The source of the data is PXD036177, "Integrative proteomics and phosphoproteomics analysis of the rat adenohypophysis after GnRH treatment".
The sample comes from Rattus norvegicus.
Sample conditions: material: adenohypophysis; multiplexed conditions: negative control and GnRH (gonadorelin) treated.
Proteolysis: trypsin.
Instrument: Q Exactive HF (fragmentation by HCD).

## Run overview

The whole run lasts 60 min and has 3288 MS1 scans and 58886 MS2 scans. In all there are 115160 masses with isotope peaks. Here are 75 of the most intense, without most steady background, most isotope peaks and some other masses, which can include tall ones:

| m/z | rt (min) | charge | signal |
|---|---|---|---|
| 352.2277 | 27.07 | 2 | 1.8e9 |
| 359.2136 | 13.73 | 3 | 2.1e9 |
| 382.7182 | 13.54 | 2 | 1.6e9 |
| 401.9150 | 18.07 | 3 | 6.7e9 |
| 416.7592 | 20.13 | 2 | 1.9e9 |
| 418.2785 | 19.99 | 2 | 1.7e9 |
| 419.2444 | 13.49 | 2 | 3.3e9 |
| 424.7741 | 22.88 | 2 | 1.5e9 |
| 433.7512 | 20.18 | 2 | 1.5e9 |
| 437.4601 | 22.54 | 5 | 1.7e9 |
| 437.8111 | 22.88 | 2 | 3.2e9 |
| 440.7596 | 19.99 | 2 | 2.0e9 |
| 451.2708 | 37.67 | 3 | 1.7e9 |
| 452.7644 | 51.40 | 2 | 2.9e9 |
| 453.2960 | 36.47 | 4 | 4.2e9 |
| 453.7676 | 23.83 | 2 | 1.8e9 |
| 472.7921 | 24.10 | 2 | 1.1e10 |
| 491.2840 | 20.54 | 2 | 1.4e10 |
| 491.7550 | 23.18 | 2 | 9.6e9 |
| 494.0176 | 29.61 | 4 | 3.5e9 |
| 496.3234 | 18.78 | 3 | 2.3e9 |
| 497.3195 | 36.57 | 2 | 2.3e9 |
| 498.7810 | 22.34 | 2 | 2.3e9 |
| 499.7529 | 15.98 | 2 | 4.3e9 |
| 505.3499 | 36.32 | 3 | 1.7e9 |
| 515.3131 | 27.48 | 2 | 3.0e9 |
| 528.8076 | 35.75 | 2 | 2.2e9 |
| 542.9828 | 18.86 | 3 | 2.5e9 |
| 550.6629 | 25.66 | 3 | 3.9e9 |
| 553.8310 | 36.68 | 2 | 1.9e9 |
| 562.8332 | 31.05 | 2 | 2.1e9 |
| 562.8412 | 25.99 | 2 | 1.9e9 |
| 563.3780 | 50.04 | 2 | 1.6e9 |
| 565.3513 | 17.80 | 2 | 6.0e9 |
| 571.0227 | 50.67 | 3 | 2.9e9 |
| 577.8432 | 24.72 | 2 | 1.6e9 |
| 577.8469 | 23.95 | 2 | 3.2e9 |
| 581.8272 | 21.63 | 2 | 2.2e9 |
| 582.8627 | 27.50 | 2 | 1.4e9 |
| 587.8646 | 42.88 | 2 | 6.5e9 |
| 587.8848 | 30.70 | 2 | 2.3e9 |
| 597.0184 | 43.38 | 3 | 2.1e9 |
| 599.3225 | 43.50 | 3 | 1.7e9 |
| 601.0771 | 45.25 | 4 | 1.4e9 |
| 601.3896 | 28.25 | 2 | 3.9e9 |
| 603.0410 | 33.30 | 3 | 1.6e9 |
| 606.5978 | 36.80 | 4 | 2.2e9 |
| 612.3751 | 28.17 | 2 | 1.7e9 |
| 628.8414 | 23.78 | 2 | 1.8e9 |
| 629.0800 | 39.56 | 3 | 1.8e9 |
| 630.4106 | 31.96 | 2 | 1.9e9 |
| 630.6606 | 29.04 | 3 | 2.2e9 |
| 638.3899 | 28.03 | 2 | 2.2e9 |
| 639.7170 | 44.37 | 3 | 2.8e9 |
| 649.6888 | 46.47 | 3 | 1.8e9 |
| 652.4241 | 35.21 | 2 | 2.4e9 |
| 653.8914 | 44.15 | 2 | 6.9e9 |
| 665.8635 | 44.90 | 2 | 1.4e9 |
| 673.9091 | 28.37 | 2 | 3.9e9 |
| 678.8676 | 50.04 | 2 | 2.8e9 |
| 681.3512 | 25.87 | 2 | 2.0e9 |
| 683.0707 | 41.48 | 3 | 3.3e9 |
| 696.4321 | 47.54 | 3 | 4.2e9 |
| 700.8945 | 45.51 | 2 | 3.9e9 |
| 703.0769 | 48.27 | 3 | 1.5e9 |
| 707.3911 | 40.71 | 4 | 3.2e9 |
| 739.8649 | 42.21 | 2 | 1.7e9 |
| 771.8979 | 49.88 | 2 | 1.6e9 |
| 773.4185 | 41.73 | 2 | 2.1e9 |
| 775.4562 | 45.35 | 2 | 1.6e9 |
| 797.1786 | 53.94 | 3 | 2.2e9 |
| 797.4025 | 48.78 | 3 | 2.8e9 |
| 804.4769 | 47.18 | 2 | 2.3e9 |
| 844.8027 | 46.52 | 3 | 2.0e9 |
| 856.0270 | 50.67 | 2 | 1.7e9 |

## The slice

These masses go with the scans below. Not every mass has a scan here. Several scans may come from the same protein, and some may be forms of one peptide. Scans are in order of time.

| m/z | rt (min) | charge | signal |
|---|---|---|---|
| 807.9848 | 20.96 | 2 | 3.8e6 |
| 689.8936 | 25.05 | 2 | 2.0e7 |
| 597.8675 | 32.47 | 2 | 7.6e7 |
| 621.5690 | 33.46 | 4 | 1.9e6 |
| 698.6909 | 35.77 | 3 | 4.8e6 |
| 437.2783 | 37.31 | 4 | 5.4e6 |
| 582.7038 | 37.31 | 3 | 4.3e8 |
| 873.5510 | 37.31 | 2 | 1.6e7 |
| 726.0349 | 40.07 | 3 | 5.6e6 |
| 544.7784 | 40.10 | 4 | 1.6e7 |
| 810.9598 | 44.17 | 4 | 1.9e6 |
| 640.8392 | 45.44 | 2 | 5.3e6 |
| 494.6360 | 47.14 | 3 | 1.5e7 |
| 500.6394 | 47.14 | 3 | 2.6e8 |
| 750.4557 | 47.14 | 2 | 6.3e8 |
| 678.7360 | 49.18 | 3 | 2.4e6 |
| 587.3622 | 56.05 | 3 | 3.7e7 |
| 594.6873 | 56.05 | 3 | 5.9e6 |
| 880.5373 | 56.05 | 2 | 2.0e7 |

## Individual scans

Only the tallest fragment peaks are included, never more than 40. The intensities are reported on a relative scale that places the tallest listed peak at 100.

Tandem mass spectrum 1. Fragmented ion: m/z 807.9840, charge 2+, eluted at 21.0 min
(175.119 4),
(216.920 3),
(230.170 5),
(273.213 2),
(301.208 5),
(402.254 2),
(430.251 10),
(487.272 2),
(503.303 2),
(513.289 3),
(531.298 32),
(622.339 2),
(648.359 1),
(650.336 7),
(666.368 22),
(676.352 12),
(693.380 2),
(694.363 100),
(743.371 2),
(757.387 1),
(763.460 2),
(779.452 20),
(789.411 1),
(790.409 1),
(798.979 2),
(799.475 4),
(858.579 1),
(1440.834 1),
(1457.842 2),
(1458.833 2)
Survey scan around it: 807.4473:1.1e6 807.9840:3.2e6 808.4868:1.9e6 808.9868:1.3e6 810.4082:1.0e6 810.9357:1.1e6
Candidates, best first: {"[TMT6plex]-TGLK[TMT6plex]PEQVER": "50%"}
Source protein: Aspartate aminotransferase, mitochondrial (Got2, P00507), if the peptide is right
Peak labels: 175.119 -> y1, 531.298 -> y4, 757.387 -> y6, 858.579 -> b4, 1440.834 -> b9, 798.979 -> parent-H2O²⁺, 799.475 -> parent-NH3²⁺, 230.170 -> whole tag

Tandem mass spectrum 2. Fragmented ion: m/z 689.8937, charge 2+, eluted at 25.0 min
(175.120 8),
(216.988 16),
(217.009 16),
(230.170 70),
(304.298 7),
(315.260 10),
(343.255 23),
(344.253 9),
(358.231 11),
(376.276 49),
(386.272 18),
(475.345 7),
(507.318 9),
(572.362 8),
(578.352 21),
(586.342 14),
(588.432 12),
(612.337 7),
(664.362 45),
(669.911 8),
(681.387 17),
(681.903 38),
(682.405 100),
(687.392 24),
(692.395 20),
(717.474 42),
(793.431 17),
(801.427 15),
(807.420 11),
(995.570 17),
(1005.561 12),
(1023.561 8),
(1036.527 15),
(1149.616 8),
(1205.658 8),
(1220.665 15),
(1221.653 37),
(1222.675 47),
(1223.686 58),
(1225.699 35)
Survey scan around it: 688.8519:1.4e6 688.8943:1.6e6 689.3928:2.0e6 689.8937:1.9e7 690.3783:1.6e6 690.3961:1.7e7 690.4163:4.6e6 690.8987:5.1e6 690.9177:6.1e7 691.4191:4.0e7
Candidates, best first: {"[TMT6plex]-ITQN[Deamidated]NAMK[TMT6plex]": "99%"}
Source protein: U1 small nuclear ribonucleoprotein A (Snrpa, A0A9K3Y6T2)
Peak labels: 376.276 -> y1, 507.318 -> y2, 578.352 -> y3, 692.395 -> y4, 807.420 -> y5, 1036.527 -> y7, 343.255 -> b1, 572.362 -> b3, 687.392 -> b4, 801.427 -> b5, 315.260 -> a1, 681.387 -> parent-NH3²⁺, 230.170 -> whole tag

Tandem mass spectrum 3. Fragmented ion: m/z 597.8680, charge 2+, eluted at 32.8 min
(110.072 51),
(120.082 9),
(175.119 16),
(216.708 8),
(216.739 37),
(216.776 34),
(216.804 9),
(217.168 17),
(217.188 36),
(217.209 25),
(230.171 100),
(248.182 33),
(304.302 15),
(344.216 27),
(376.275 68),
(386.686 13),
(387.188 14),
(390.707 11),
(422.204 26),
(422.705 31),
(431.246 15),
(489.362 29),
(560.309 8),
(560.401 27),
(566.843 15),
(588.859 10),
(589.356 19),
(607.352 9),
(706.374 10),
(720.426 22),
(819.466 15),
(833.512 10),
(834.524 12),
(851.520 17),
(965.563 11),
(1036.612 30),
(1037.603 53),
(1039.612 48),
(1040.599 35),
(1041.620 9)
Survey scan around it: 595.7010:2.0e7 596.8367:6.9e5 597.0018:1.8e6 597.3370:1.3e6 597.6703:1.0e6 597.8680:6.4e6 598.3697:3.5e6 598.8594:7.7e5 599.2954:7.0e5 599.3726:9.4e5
Candidates, best first: {"[TMT6plex]-NSGFALK[TMT6plex]": "95%"}
Source protein: Corepressor interacting with RBPJ 1 (Cir1, Q5U2T8)
Peak labels: 376.275 -> y1, 489.362 -> y2, 560.401 -> y3, 851.520 -> y6, 344.216 -> b1, 431.246 -> b2, 706.374 -> b5, 819.466 -> b6, 833.512 -> y6-H2O, 588.859 -> parent-H2O²⁺, 589.356 -> parent-NH3²⁺, 120.082 -> F immonium, 230.171 -> whole tag

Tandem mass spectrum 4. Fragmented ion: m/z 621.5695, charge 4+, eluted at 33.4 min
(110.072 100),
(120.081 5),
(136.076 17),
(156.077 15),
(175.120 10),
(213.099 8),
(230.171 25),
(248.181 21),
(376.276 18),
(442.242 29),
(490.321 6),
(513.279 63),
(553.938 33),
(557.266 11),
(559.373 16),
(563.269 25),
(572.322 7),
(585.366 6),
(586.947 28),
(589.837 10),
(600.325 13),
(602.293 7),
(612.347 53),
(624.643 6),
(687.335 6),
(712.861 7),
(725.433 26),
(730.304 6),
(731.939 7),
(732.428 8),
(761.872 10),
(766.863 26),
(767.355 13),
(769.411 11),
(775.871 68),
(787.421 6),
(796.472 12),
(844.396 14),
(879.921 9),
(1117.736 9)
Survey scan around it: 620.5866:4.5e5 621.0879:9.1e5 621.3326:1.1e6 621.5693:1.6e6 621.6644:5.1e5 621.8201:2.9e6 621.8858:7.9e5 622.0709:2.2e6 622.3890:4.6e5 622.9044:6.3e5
Candidates, best first: {"[TMT6plex]-NIDDGTSDRPYSHALVAGID[Dehydrated]R": "40%"}
Source protein: Large ribosomal subunit protein eL27 (Rpl27, P61354), if the peptide is right
Peak labels: 175.120 -> y1, 442.242 -> y4, 513.279 -> y5, 612.347 -> y6, 725.433 -> y7, 796.472 -> y8, 572.322 -> b3, 602.293 -> b9²⁺, 775.871 -> b12²⁺, 844.396 -> b13²⁺, 563.269 -> b13³⁺, 879.921 -> b14²⁺, 586.947 -> b14³⁺, 624.643 -> b15³⁺, 766.863 -> b12-H2O²⁺, 767.355 -> b12-NH3²⁺, 110.072 -> H immonium, 136.076 -> Y immonium, 230.171 -> whole tag

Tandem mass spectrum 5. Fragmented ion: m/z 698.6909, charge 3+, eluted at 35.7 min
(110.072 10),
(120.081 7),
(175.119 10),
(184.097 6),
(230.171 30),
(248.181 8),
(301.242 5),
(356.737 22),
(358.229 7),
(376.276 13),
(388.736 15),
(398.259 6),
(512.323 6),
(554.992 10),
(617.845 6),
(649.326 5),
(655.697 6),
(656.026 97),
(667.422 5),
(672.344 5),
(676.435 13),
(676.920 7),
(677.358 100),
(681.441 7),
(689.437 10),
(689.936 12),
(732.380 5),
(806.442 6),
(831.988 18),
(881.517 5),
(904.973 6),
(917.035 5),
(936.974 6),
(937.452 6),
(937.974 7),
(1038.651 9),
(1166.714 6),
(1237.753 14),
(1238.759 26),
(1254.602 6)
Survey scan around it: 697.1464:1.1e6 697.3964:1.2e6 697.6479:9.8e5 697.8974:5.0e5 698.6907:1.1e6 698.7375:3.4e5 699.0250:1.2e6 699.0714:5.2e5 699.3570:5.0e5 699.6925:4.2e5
Candidates, best first: {"[TMT6plex]-SM[Oxidation]QGFPFYDK[TMT6plex]PM[Oxidation]R": "90%"}
Source protein: U1 small nuclear ribonucleoprotein A (Snrpa, A0A9K3Y6T2)
Peak labels: 175.119 -> y1, 388.736 -> y4²⁺, 649.326 -> b4, 356.737 -> y4-CH4SO²⁺, 1254.602 -> b9-CH4SO, 677.358 -> parent-CH4SO³⁺, 120.081 -> F immonium, 230.171 -> whole tag

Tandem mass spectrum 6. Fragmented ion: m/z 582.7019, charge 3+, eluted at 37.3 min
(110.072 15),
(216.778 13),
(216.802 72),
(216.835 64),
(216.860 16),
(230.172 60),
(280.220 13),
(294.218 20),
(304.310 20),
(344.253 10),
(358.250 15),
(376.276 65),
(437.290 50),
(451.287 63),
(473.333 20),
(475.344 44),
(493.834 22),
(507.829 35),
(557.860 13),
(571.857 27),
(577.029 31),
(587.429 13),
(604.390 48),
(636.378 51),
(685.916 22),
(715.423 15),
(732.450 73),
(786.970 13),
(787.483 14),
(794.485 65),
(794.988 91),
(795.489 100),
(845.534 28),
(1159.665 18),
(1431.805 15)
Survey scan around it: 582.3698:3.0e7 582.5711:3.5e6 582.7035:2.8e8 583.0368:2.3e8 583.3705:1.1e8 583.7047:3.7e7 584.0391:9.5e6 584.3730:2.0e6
Candidates, best first: {"[TMT6plex]-K[TMT6plex]QWLQEVK[TMT6plex]": "99%"}
Source protein: Aspartate aminotransferase, mitochondrial (Got2, P00507)
Peak labels: 376.276 -> y1, 475.344 -> y2, 604.390 -> y3, 732.450 -> y4, 845.534 -> y5, 1159.665 -> y7, 587.429 -> b1, 294.218 -> b1²⁺, 358.250 -> b2²⁺, 451.287 -> b3²⁺, 507.829 -> b4²⁺, 571.857 -> b5²⁺, 636.378 -> b6²⁺, 685.916 -> b7²⁺, 715.423 -> y4-NH3, 577.029 -> parent-NH3³⁺, 230.172 -> whole tag

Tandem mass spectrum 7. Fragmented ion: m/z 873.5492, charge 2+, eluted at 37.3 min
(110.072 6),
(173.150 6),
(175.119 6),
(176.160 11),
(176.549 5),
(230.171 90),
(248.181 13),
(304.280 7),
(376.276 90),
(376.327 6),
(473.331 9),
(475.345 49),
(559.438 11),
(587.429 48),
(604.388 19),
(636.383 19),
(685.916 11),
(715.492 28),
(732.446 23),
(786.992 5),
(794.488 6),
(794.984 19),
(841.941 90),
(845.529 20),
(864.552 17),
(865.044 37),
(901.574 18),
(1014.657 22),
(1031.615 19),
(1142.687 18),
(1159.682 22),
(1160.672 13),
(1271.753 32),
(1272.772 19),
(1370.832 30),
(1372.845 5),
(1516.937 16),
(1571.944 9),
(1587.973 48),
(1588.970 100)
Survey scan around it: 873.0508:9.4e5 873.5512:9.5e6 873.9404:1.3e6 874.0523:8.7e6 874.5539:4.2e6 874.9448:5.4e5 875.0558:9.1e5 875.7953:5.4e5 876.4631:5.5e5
Same neutral mass as scan 6, in a different charge state and at about the same time. Recurring here: that scan's b6²⁺, b7²⁺, y1, y2, y3, y4, y5 and y7.
Candidates, best first: {"[TMT6plex]-K[TMT6plex]QWLQEVK[TMT6plex]": "99%"}
Source protein: Aspartate aminotransferase, mitochondrial (Got2, P00507)
Peak labels: 376.276 -> y1, 475.345 -> y2, 604.388 -> y3, 732.446 -> y4, 845.529 -> y5, 1031.615 -> y6, 1159.682 -> y7, 587.429 -> b1, 715.492 -> b2, 901.574 -> b3, 1014.657 -> b4, 1271.753 -> b6, 636.383 -> b6²⁺, 1370.832 -> b7, 685.916 -> b7²⁺, 559.438 -> a1, 864.552 -> parent-H2O²⁺, 865.044 -> parent-NH3²⁺, 230.171 -> whole tag

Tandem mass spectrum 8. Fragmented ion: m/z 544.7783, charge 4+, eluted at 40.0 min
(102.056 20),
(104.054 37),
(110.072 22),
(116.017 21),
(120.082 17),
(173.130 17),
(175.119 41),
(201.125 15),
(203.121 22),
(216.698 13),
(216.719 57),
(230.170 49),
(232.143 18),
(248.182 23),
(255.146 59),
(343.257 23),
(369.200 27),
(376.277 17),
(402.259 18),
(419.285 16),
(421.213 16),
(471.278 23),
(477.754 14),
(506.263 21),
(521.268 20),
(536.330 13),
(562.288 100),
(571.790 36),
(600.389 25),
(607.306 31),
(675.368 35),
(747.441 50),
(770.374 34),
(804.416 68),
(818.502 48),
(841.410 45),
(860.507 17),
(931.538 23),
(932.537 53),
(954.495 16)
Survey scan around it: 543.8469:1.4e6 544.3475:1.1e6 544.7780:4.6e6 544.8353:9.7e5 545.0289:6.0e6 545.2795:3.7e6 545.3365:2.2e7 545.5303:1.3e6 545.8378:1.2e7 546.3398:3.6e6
Candidates, best first: {"[TMT6plex]-ATC[Carbamidomethyl]IEMVTSLAYTHHGR": "99%"}
Source protein: 26S proteasome non-ATPase regulatory subunit 5 (Psmd5, G3V8G2)
Peak labels: 175.119 -> y1, 232.143 -> y2, 369.200 -> y3, 506.263 -> y4, 607.306 -> y5, 770.374 -> y6, 841.410 -> y7, 421.213 -> y7²⁺, 954.495 -> y8, 477.754 -> y8²⁺, 521.268 -> y9²⁺, 571.790 -> y10²⁺, 402.259 -> b2, 562.288 -> b3, 675.368 -> b4, 804.416 -> b5, 173.130 -> int(VT-CO), 201.125 -> int(VT), 102.056 -> E immonium, 104.054 -> M immonium, 110.072 -> H immonium, 230.170 -> whole tag

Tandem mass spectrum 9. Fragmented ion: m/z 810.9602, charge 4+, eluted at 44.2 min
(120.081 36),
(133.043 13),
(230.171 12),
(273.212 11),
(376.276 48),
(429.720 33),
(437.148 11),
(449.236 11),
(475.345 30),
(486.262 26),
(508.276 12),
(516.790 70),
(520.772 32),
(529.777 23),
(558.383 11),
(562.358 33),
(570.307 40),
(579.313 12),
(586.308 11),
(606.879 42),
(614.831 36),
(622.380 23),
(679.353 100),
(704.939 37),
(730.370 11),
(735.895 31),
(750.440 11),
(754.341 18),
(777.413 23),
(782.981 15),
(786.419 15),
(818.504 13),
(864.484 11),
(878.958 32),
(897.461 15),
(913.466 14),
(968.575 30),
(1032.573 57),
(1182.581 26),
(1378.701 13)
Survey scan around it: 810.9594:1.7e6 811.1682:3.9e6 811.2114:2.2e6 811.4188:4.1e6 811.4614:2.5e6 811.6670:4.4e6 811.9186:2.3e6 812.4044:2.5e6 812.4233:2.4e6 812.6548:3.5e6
Candidates, best first: {"[TMT6plex]-K[TMT6plex]AVQGGAAAPVVGAVQPVPGMPPMTQAPR": "90%"}
Source protein: U1 small nuclear ribonucleoprotein A (Snrpa, A0A9K3Y6T2)
Peak labels: 897.461 -> y8, 449.236 -> y8²⁺, 1182.581 -> y11, 1378.701 -> y13, 606.879 -> b9²⁺, 704.939 -> b11²⁺, 782.981 -> b13²⁺, 818.504 -> b14²⁺, 562.358 -> b8-H2O²⁺, 230.171 -> whole tag

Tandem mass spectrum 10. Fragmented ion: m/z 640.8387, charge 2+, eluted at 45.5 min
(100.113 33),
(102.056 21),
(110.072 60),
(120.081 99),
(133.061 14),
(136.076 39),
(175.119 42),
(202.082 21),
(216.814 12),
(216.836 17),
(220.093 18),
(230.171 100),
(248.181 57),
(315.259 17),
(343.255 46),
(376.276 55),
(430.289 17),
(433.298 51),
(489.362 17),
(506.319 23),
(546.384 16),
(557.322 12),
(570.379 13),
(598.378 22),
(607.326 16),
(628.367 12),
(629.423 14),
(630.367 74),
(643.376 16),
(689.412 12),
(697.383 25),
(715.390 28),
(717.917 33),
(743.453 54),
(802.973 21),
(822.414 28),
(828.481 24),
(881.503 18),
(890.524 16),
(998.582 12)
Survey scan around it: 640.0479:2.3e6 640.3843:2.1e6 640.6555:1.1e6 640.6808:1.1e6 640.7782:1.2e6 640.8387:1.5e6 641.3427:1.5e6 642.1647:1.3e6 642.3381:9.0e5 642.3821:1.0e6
Candidates, best first: {"[TMT6plex]-TVAEIFGNSN": "99%"}
Source protein: 26S proteasome non-ATPase regulatory subunit 5 (Psmd5, G3V8G2)
Peak labels: 133.061 -> y1, 220.093 -> y2, 430.289 -> b2, 630.367 -> b4, 743.453 -> b5, 890.524 -> b6, 202.082 -> y2-H2O, 102.056 -> E immonium, 120.081 -> F immonium, 230.171 -> whole tag

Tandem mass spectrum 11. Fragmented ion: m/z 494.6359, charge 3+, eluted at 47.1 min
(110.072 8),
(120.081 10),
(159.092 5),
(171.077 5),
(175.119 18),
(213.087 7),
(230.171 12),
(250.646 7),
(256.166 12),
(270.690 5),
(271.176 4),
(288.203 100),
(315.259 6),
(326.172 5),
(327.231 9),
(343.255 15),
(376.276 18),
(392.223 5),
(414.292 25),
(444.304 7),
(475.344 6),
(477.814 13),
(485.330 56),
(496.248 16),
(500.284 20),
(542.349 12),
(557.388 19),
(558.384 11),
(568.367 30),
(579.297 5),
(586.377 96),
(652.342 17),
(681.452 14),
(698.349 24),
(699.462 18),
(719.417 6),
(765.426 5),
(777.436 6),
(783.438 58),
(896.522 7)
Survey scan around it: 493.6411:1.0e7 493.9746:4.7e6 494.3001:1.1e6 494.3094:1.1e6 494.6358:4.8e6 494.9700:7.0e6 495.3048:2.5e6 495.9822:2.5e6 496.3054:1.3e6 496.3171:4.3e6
Candidates, best first: {"[TMT6plex]-IAATILT[Dehydrated]SPDLR": "55%", "[TMT6plex]-IAATILTS[Dehydrated]PDLR": "35%"}
Same sequence; the site is what is uncertain.
Source protein: Aspartate aminotransferase, mitochondrial (Got2, P00507)
Peak labels (top candidate): 175.119 -> y1, 288.203 -> y2, 500.284 -> y4, 250.646 -> y4²⁺, 783.438 -> y7, 392.223 -> y7²⁺, 896.522 -> y8, 343.255 -> b1, 414.292 -> b2, 485.330 -> b3, 586.377 -> b4, 699.462 -> b5, 271.176 -> y2-NH3, 652.342 -> y6-H2O, 765.426 -> y7-H2O, 568.367 -> b4-H2O, 681.452 -> b5-H2O, 315.259 -> a1, 558.384 -> a4, 171.077 -> int(T[Dehydrated]S), 213.087 -> int(PD), 326.172 -> int(PDL), 230.171 -> whole tag

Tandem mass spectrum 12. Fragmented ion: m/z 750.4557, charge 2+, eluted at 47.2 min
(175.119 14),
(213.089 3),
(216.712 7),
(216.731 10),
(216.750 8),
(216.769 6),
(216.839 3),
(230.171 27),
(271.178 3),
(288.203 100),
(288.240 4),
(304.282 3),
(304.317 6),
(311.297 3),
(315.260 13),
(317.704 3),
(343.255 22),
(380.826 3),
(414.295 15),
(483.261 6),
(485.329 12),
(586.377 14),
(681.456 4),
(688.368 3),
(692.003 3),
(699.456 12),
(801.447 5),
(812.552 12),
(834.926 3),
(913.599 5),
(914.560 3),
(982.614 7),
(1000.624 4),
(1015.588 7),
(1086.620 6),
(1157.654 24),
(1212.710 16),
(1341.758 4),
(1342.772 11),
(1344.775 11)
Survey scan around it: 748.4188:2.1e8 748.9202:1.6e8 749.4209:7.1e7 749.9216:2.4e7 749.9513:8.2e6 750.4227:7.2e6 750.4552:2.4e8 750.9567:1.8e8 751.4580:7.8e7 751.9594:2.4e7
Candidates, best first: {"[TMT6plex]-IAATILTSPDLR": "99%"}
Source protein: Aspartate aminotransferase, mitochondrial (Got2, P00507)
Peak labels: 175.119 -> y1, 288.203 -> y2, 688.368 -> y6, 801.447 -> y7, 1015.588 -> y9, 1086.620 -> y10, 1157.654 -> y11, 343.255 -> b1, 414.295 -> b2, 485.329 -> b3, 586.377 -> b4, 699.456 -> b5, 812.552 -> b6, 913.599 -> b7, 1000.624 -> b8, 1212.710 -> b10, 271.178 -> y2-NH3, 483.261 -> y4-NH3, 681.456 -> b5-H2O, 982.614 -> b8-H2O, 315.260 -> a1, 213.089 -> int(PD), 230.171 -> whole tag

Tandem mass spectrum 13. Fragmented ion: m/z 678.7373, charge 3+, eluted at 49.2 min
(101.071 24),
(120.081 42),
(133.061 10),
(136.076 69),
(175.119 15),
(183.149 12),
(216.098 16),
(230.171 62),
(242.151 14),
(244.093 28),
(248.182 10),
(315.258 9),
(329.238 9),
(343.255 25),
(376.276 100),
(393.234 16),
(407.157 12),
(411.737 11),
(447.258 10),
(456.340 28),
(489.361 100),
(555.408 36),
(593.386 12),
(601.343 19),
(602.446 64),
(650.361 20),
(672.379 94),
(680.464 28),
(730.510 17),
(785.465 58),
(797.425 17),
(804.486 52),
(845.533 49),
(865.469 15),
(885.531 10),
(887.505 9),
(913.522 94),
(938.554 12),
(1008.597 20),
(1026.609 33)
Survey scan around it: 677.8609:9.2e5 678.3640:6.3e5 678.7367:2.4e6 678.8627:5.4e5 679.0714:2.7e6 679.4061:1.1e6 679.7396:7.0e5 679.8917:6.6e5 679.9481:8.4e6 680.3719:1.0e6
Candidates, best first: {"[TMT6plex]-IEEALQLYN[Deamidated]QIIK[TMT6plex]": "90%"}
Source protein: Signal recognition particle subunit SRP72 (rCG_57035, A6JCW4)
Peak labels: 376.276 -> y1, 489.361 -> y2, 602.446 -> y3, 730.510 -> y4, 845.533 -> y5, 1008.597 -> y6, 343.255 -> b1, 601.343 -> b3, 672.379 -> b4, 785.465 -> b5, 913.522 -> b6, 1026.609 -> b7, 315.258 -> a1, 885.531 -> a6, 216.098 -> int(N[Deamidated]Q-CO), 242.151 -> int(LQ), 244.093 -> int(N[Deamidated]Q), 407.157 -> int(YN[Deamidated]Q), 101.071 -> Q immonium, 136.076 -> Y immonium, 230.171 -> whole tag

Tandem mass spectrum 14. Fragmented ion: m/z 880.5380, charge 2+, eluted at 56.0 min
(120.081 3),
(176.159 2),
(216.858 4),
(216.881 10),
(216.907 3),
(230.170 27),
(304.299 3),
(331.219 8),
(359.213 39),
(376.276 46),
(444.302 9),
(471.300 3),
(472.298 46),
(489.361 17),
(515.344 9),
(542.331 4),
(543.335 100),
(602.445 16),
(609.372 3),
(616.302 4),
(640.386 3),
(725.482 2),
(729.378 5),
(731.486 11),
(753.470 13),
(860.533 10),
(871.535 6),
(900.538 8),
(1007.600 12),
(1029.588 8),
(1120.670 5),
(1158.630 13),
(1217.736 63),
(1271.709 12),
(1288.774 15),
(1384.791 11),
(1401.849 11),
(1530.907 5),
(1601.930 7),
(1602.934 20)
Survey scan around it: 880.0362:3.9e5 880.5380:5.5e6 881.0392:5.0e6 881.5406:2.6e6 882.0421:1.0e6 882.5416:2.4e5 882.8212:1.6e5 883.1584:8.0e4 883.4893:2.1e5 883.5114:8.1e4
Candidates, best first: {"[TMT6plex]-ELAPLFEELIK[TMT6plex]": "99%"}
Source protein: Ragulator complex protein LAMTOR3 (Lamtor3, Q5U204)
Peak labels: 376.276 -> y1, 489.361 -> y2, 602.445 -> y3, 731.486 -> y4, 860.533 -> y5, 1007.600 -> y6, 1217.736 -> y8, 609.372 -> y8²⁺, 1288.774 -> y9, 1401.849 -> y10, 359.213 -> b1, 472.298 -> b2, 543.335 -> b3, 640.386 -> b4, 753.470 -> b5, 900.538 -> b6, 1029.588 -> b7, 1158.630 -> b8, 1271.709 -> b9, 1384.791 -> b10, 331.219 -> a1, 444.302 -> a2, 515.344 -> a3, 871.535 -> parent-H2O²⁺, 616.302 -> int(PLFEE), 729.378 -> int(PLFEEL), 120.081 -> F immonium, 230.170 -> whole tag

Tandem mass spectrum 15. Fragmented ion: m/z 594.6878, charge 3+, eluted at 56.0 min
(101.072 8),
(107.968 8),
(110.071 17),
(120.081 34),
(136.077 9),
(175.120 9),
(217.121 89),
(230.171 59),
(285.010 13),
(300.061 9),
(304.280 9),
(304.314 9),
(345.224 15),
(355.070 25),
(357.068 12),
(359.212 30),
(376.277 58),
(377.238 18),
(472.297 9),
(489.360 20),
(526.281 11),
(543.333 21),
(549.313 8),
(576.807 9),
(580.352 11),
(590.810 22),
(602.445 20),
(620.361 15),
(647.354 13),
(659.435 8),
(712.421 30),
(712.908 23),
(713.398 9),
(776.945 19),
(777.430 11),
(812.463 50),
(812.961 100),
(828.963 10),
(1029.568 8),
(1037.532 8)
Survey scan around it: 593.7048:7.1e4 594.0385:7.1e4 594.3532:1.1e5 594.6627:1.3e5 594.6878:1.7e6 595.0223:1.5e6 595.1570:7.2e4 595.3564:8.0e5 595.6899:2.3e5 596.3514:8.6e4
Compared with scan 14, this peptide measures about 21.98 Da heavier. Recurring here: scan 14's b1, b2, b3, y1, y2 and y3. Moved by the same mass, divided by the ion's charge: scan 14's y8²⁺ to 620.361.
Candidates, best first: {"[TMT6plex]-ELAPLFEELIK[TMT6plex] with a sodium ion in place of a proton (+21.982 Da) (unlocalised)": "90%"}
Source protein: Ragulator complex protein LAMTOR3 (Lamtor3, Q5U204)
Peak labels: 376.277 -> y1, 489.360 -> y2, 602.445 -> y3, 377.238 -> y4²⁺, 620.361 -> y8²⁺, 712.421 -> y10²⁺, 359.212 -> b1, 472.297 -> b2, 543.333 -> b3, 120.081 -> F immonium, 230.171 -> whole tag

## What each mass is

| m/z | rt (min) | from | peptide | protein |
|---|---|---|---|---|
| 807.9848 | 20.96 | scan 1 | [TMT6plex]-TGLK[TMT6plex]PEQVER (only a guess) | Got2, if the peptide is right |
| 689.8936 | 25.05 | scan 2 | [TMT6plex]-ITQN[Deamidated]NAMK[TMT6plex] | Snrpa |
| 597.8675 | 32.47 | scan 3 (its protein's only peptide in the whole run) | [TMT6plex]-NSGFALK[TMT6plex] | Cir1 (rests on one peptide) |
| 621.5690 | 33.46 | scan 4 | [TMT6plex]-NIDDGTSDRPYSHALVAGID[Dehydrated]R (only a guess) | Rpl27, if the peptide is right |
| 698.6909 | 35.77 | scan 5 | [TMT6plex]-SM[Oxidation]QGFPFYDK[TMT6plex]PM[Oxidation]R | Snrpa |
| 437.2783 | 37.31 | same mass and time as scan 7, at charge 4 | [TMT6plex]-K[TMT6plex]QWLQEVK[TMT6plex] | Got2 |
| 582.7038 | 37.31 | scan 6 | [TMT6plex]-K[TMT6plex]QWLQEVK[TMT6plex] | Got2 |
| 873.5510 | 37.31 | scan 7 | [TMT6plex]-K[TMT6plex]QWLQEVK[TMT6plex] | Got2 |
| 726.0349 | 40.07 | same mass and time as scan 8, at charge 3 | [TMT6plex]-ATC[Carbamidomethyl]IEMVTSLAYTHHGR | Psmd5 |
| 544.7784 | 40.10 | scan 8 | [TMT6plex]-ATC[Carbamidomethyl]IEMVTSLAYTHHGR | Psmd5 |
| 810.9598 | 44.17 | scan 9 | [TMT6plex]-K[TMT6plex]AVQGGAAAPVVGAVQPVPGMPPMTQAPR | Snrpa |
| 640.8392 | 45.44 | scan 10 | [TMT6plex]-TVAEIFGNSN | Psmd5 |
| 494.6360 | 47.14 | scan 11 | [TMT6plex]-IAATILT[Dehydrated]SPDLR (site uncertain) | Got2 |
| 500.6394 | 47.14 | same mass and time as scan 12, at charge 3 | [TMT6plex]-IAATILTSPDLR | Got2 |
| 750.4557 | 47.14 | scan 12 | [TMT6plex]-IAATILTSPDLR | Got2 |
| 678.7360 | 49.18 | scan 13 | [TMT6plex]-IEEALQLYN[Deamidated]QIIK[TMT6plex] | Signal recognition particle subunit SRP72 (A6JCW4) |
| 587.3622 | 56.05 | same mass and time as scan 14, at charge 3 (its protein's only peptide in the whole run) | [TMT6plex]-ELAPLFEELIK[TMT6plex] | Lamtor3 (rests on one peptide) |
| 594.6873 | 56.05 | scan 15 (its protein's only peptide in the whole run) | [TMT6plex]-ELAPLFEELIK[TMT6plex] plus a sodium ion in place of a proton (+21.982 Da), site not determined | Lamtor3 (rests on one peptide) |
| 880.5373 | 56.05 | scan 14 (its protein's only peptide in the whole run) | [TMT6plex]-ELAPLFEELIK[TMT6plex] | Lamtor3 (rests on one peptide) |

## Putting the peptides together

- Scans 2, 5 and 9: 3 peptides of U1 small nuclear ribonucleoprotein A (Snrpa, A0A9K3Y6T2). These scans cover residues 71-83, 123-151 and 268-275 of its 281 residues.
- Scans 6, 7, 11 and 12: 2 peptides of Aspartate aminotransferase, mitochondrial (Got2, P00507). These scans cover residues 326-345 of its 430 residues. Scan 1 may belong here too.
- Scans 8 and 10: 2 peptides of 26S proteasome non-ATPase regulatory subunit 5 (Psmd5, G3V8G2). These scans cover residues 225-241 and 468-477 of its 504 residues.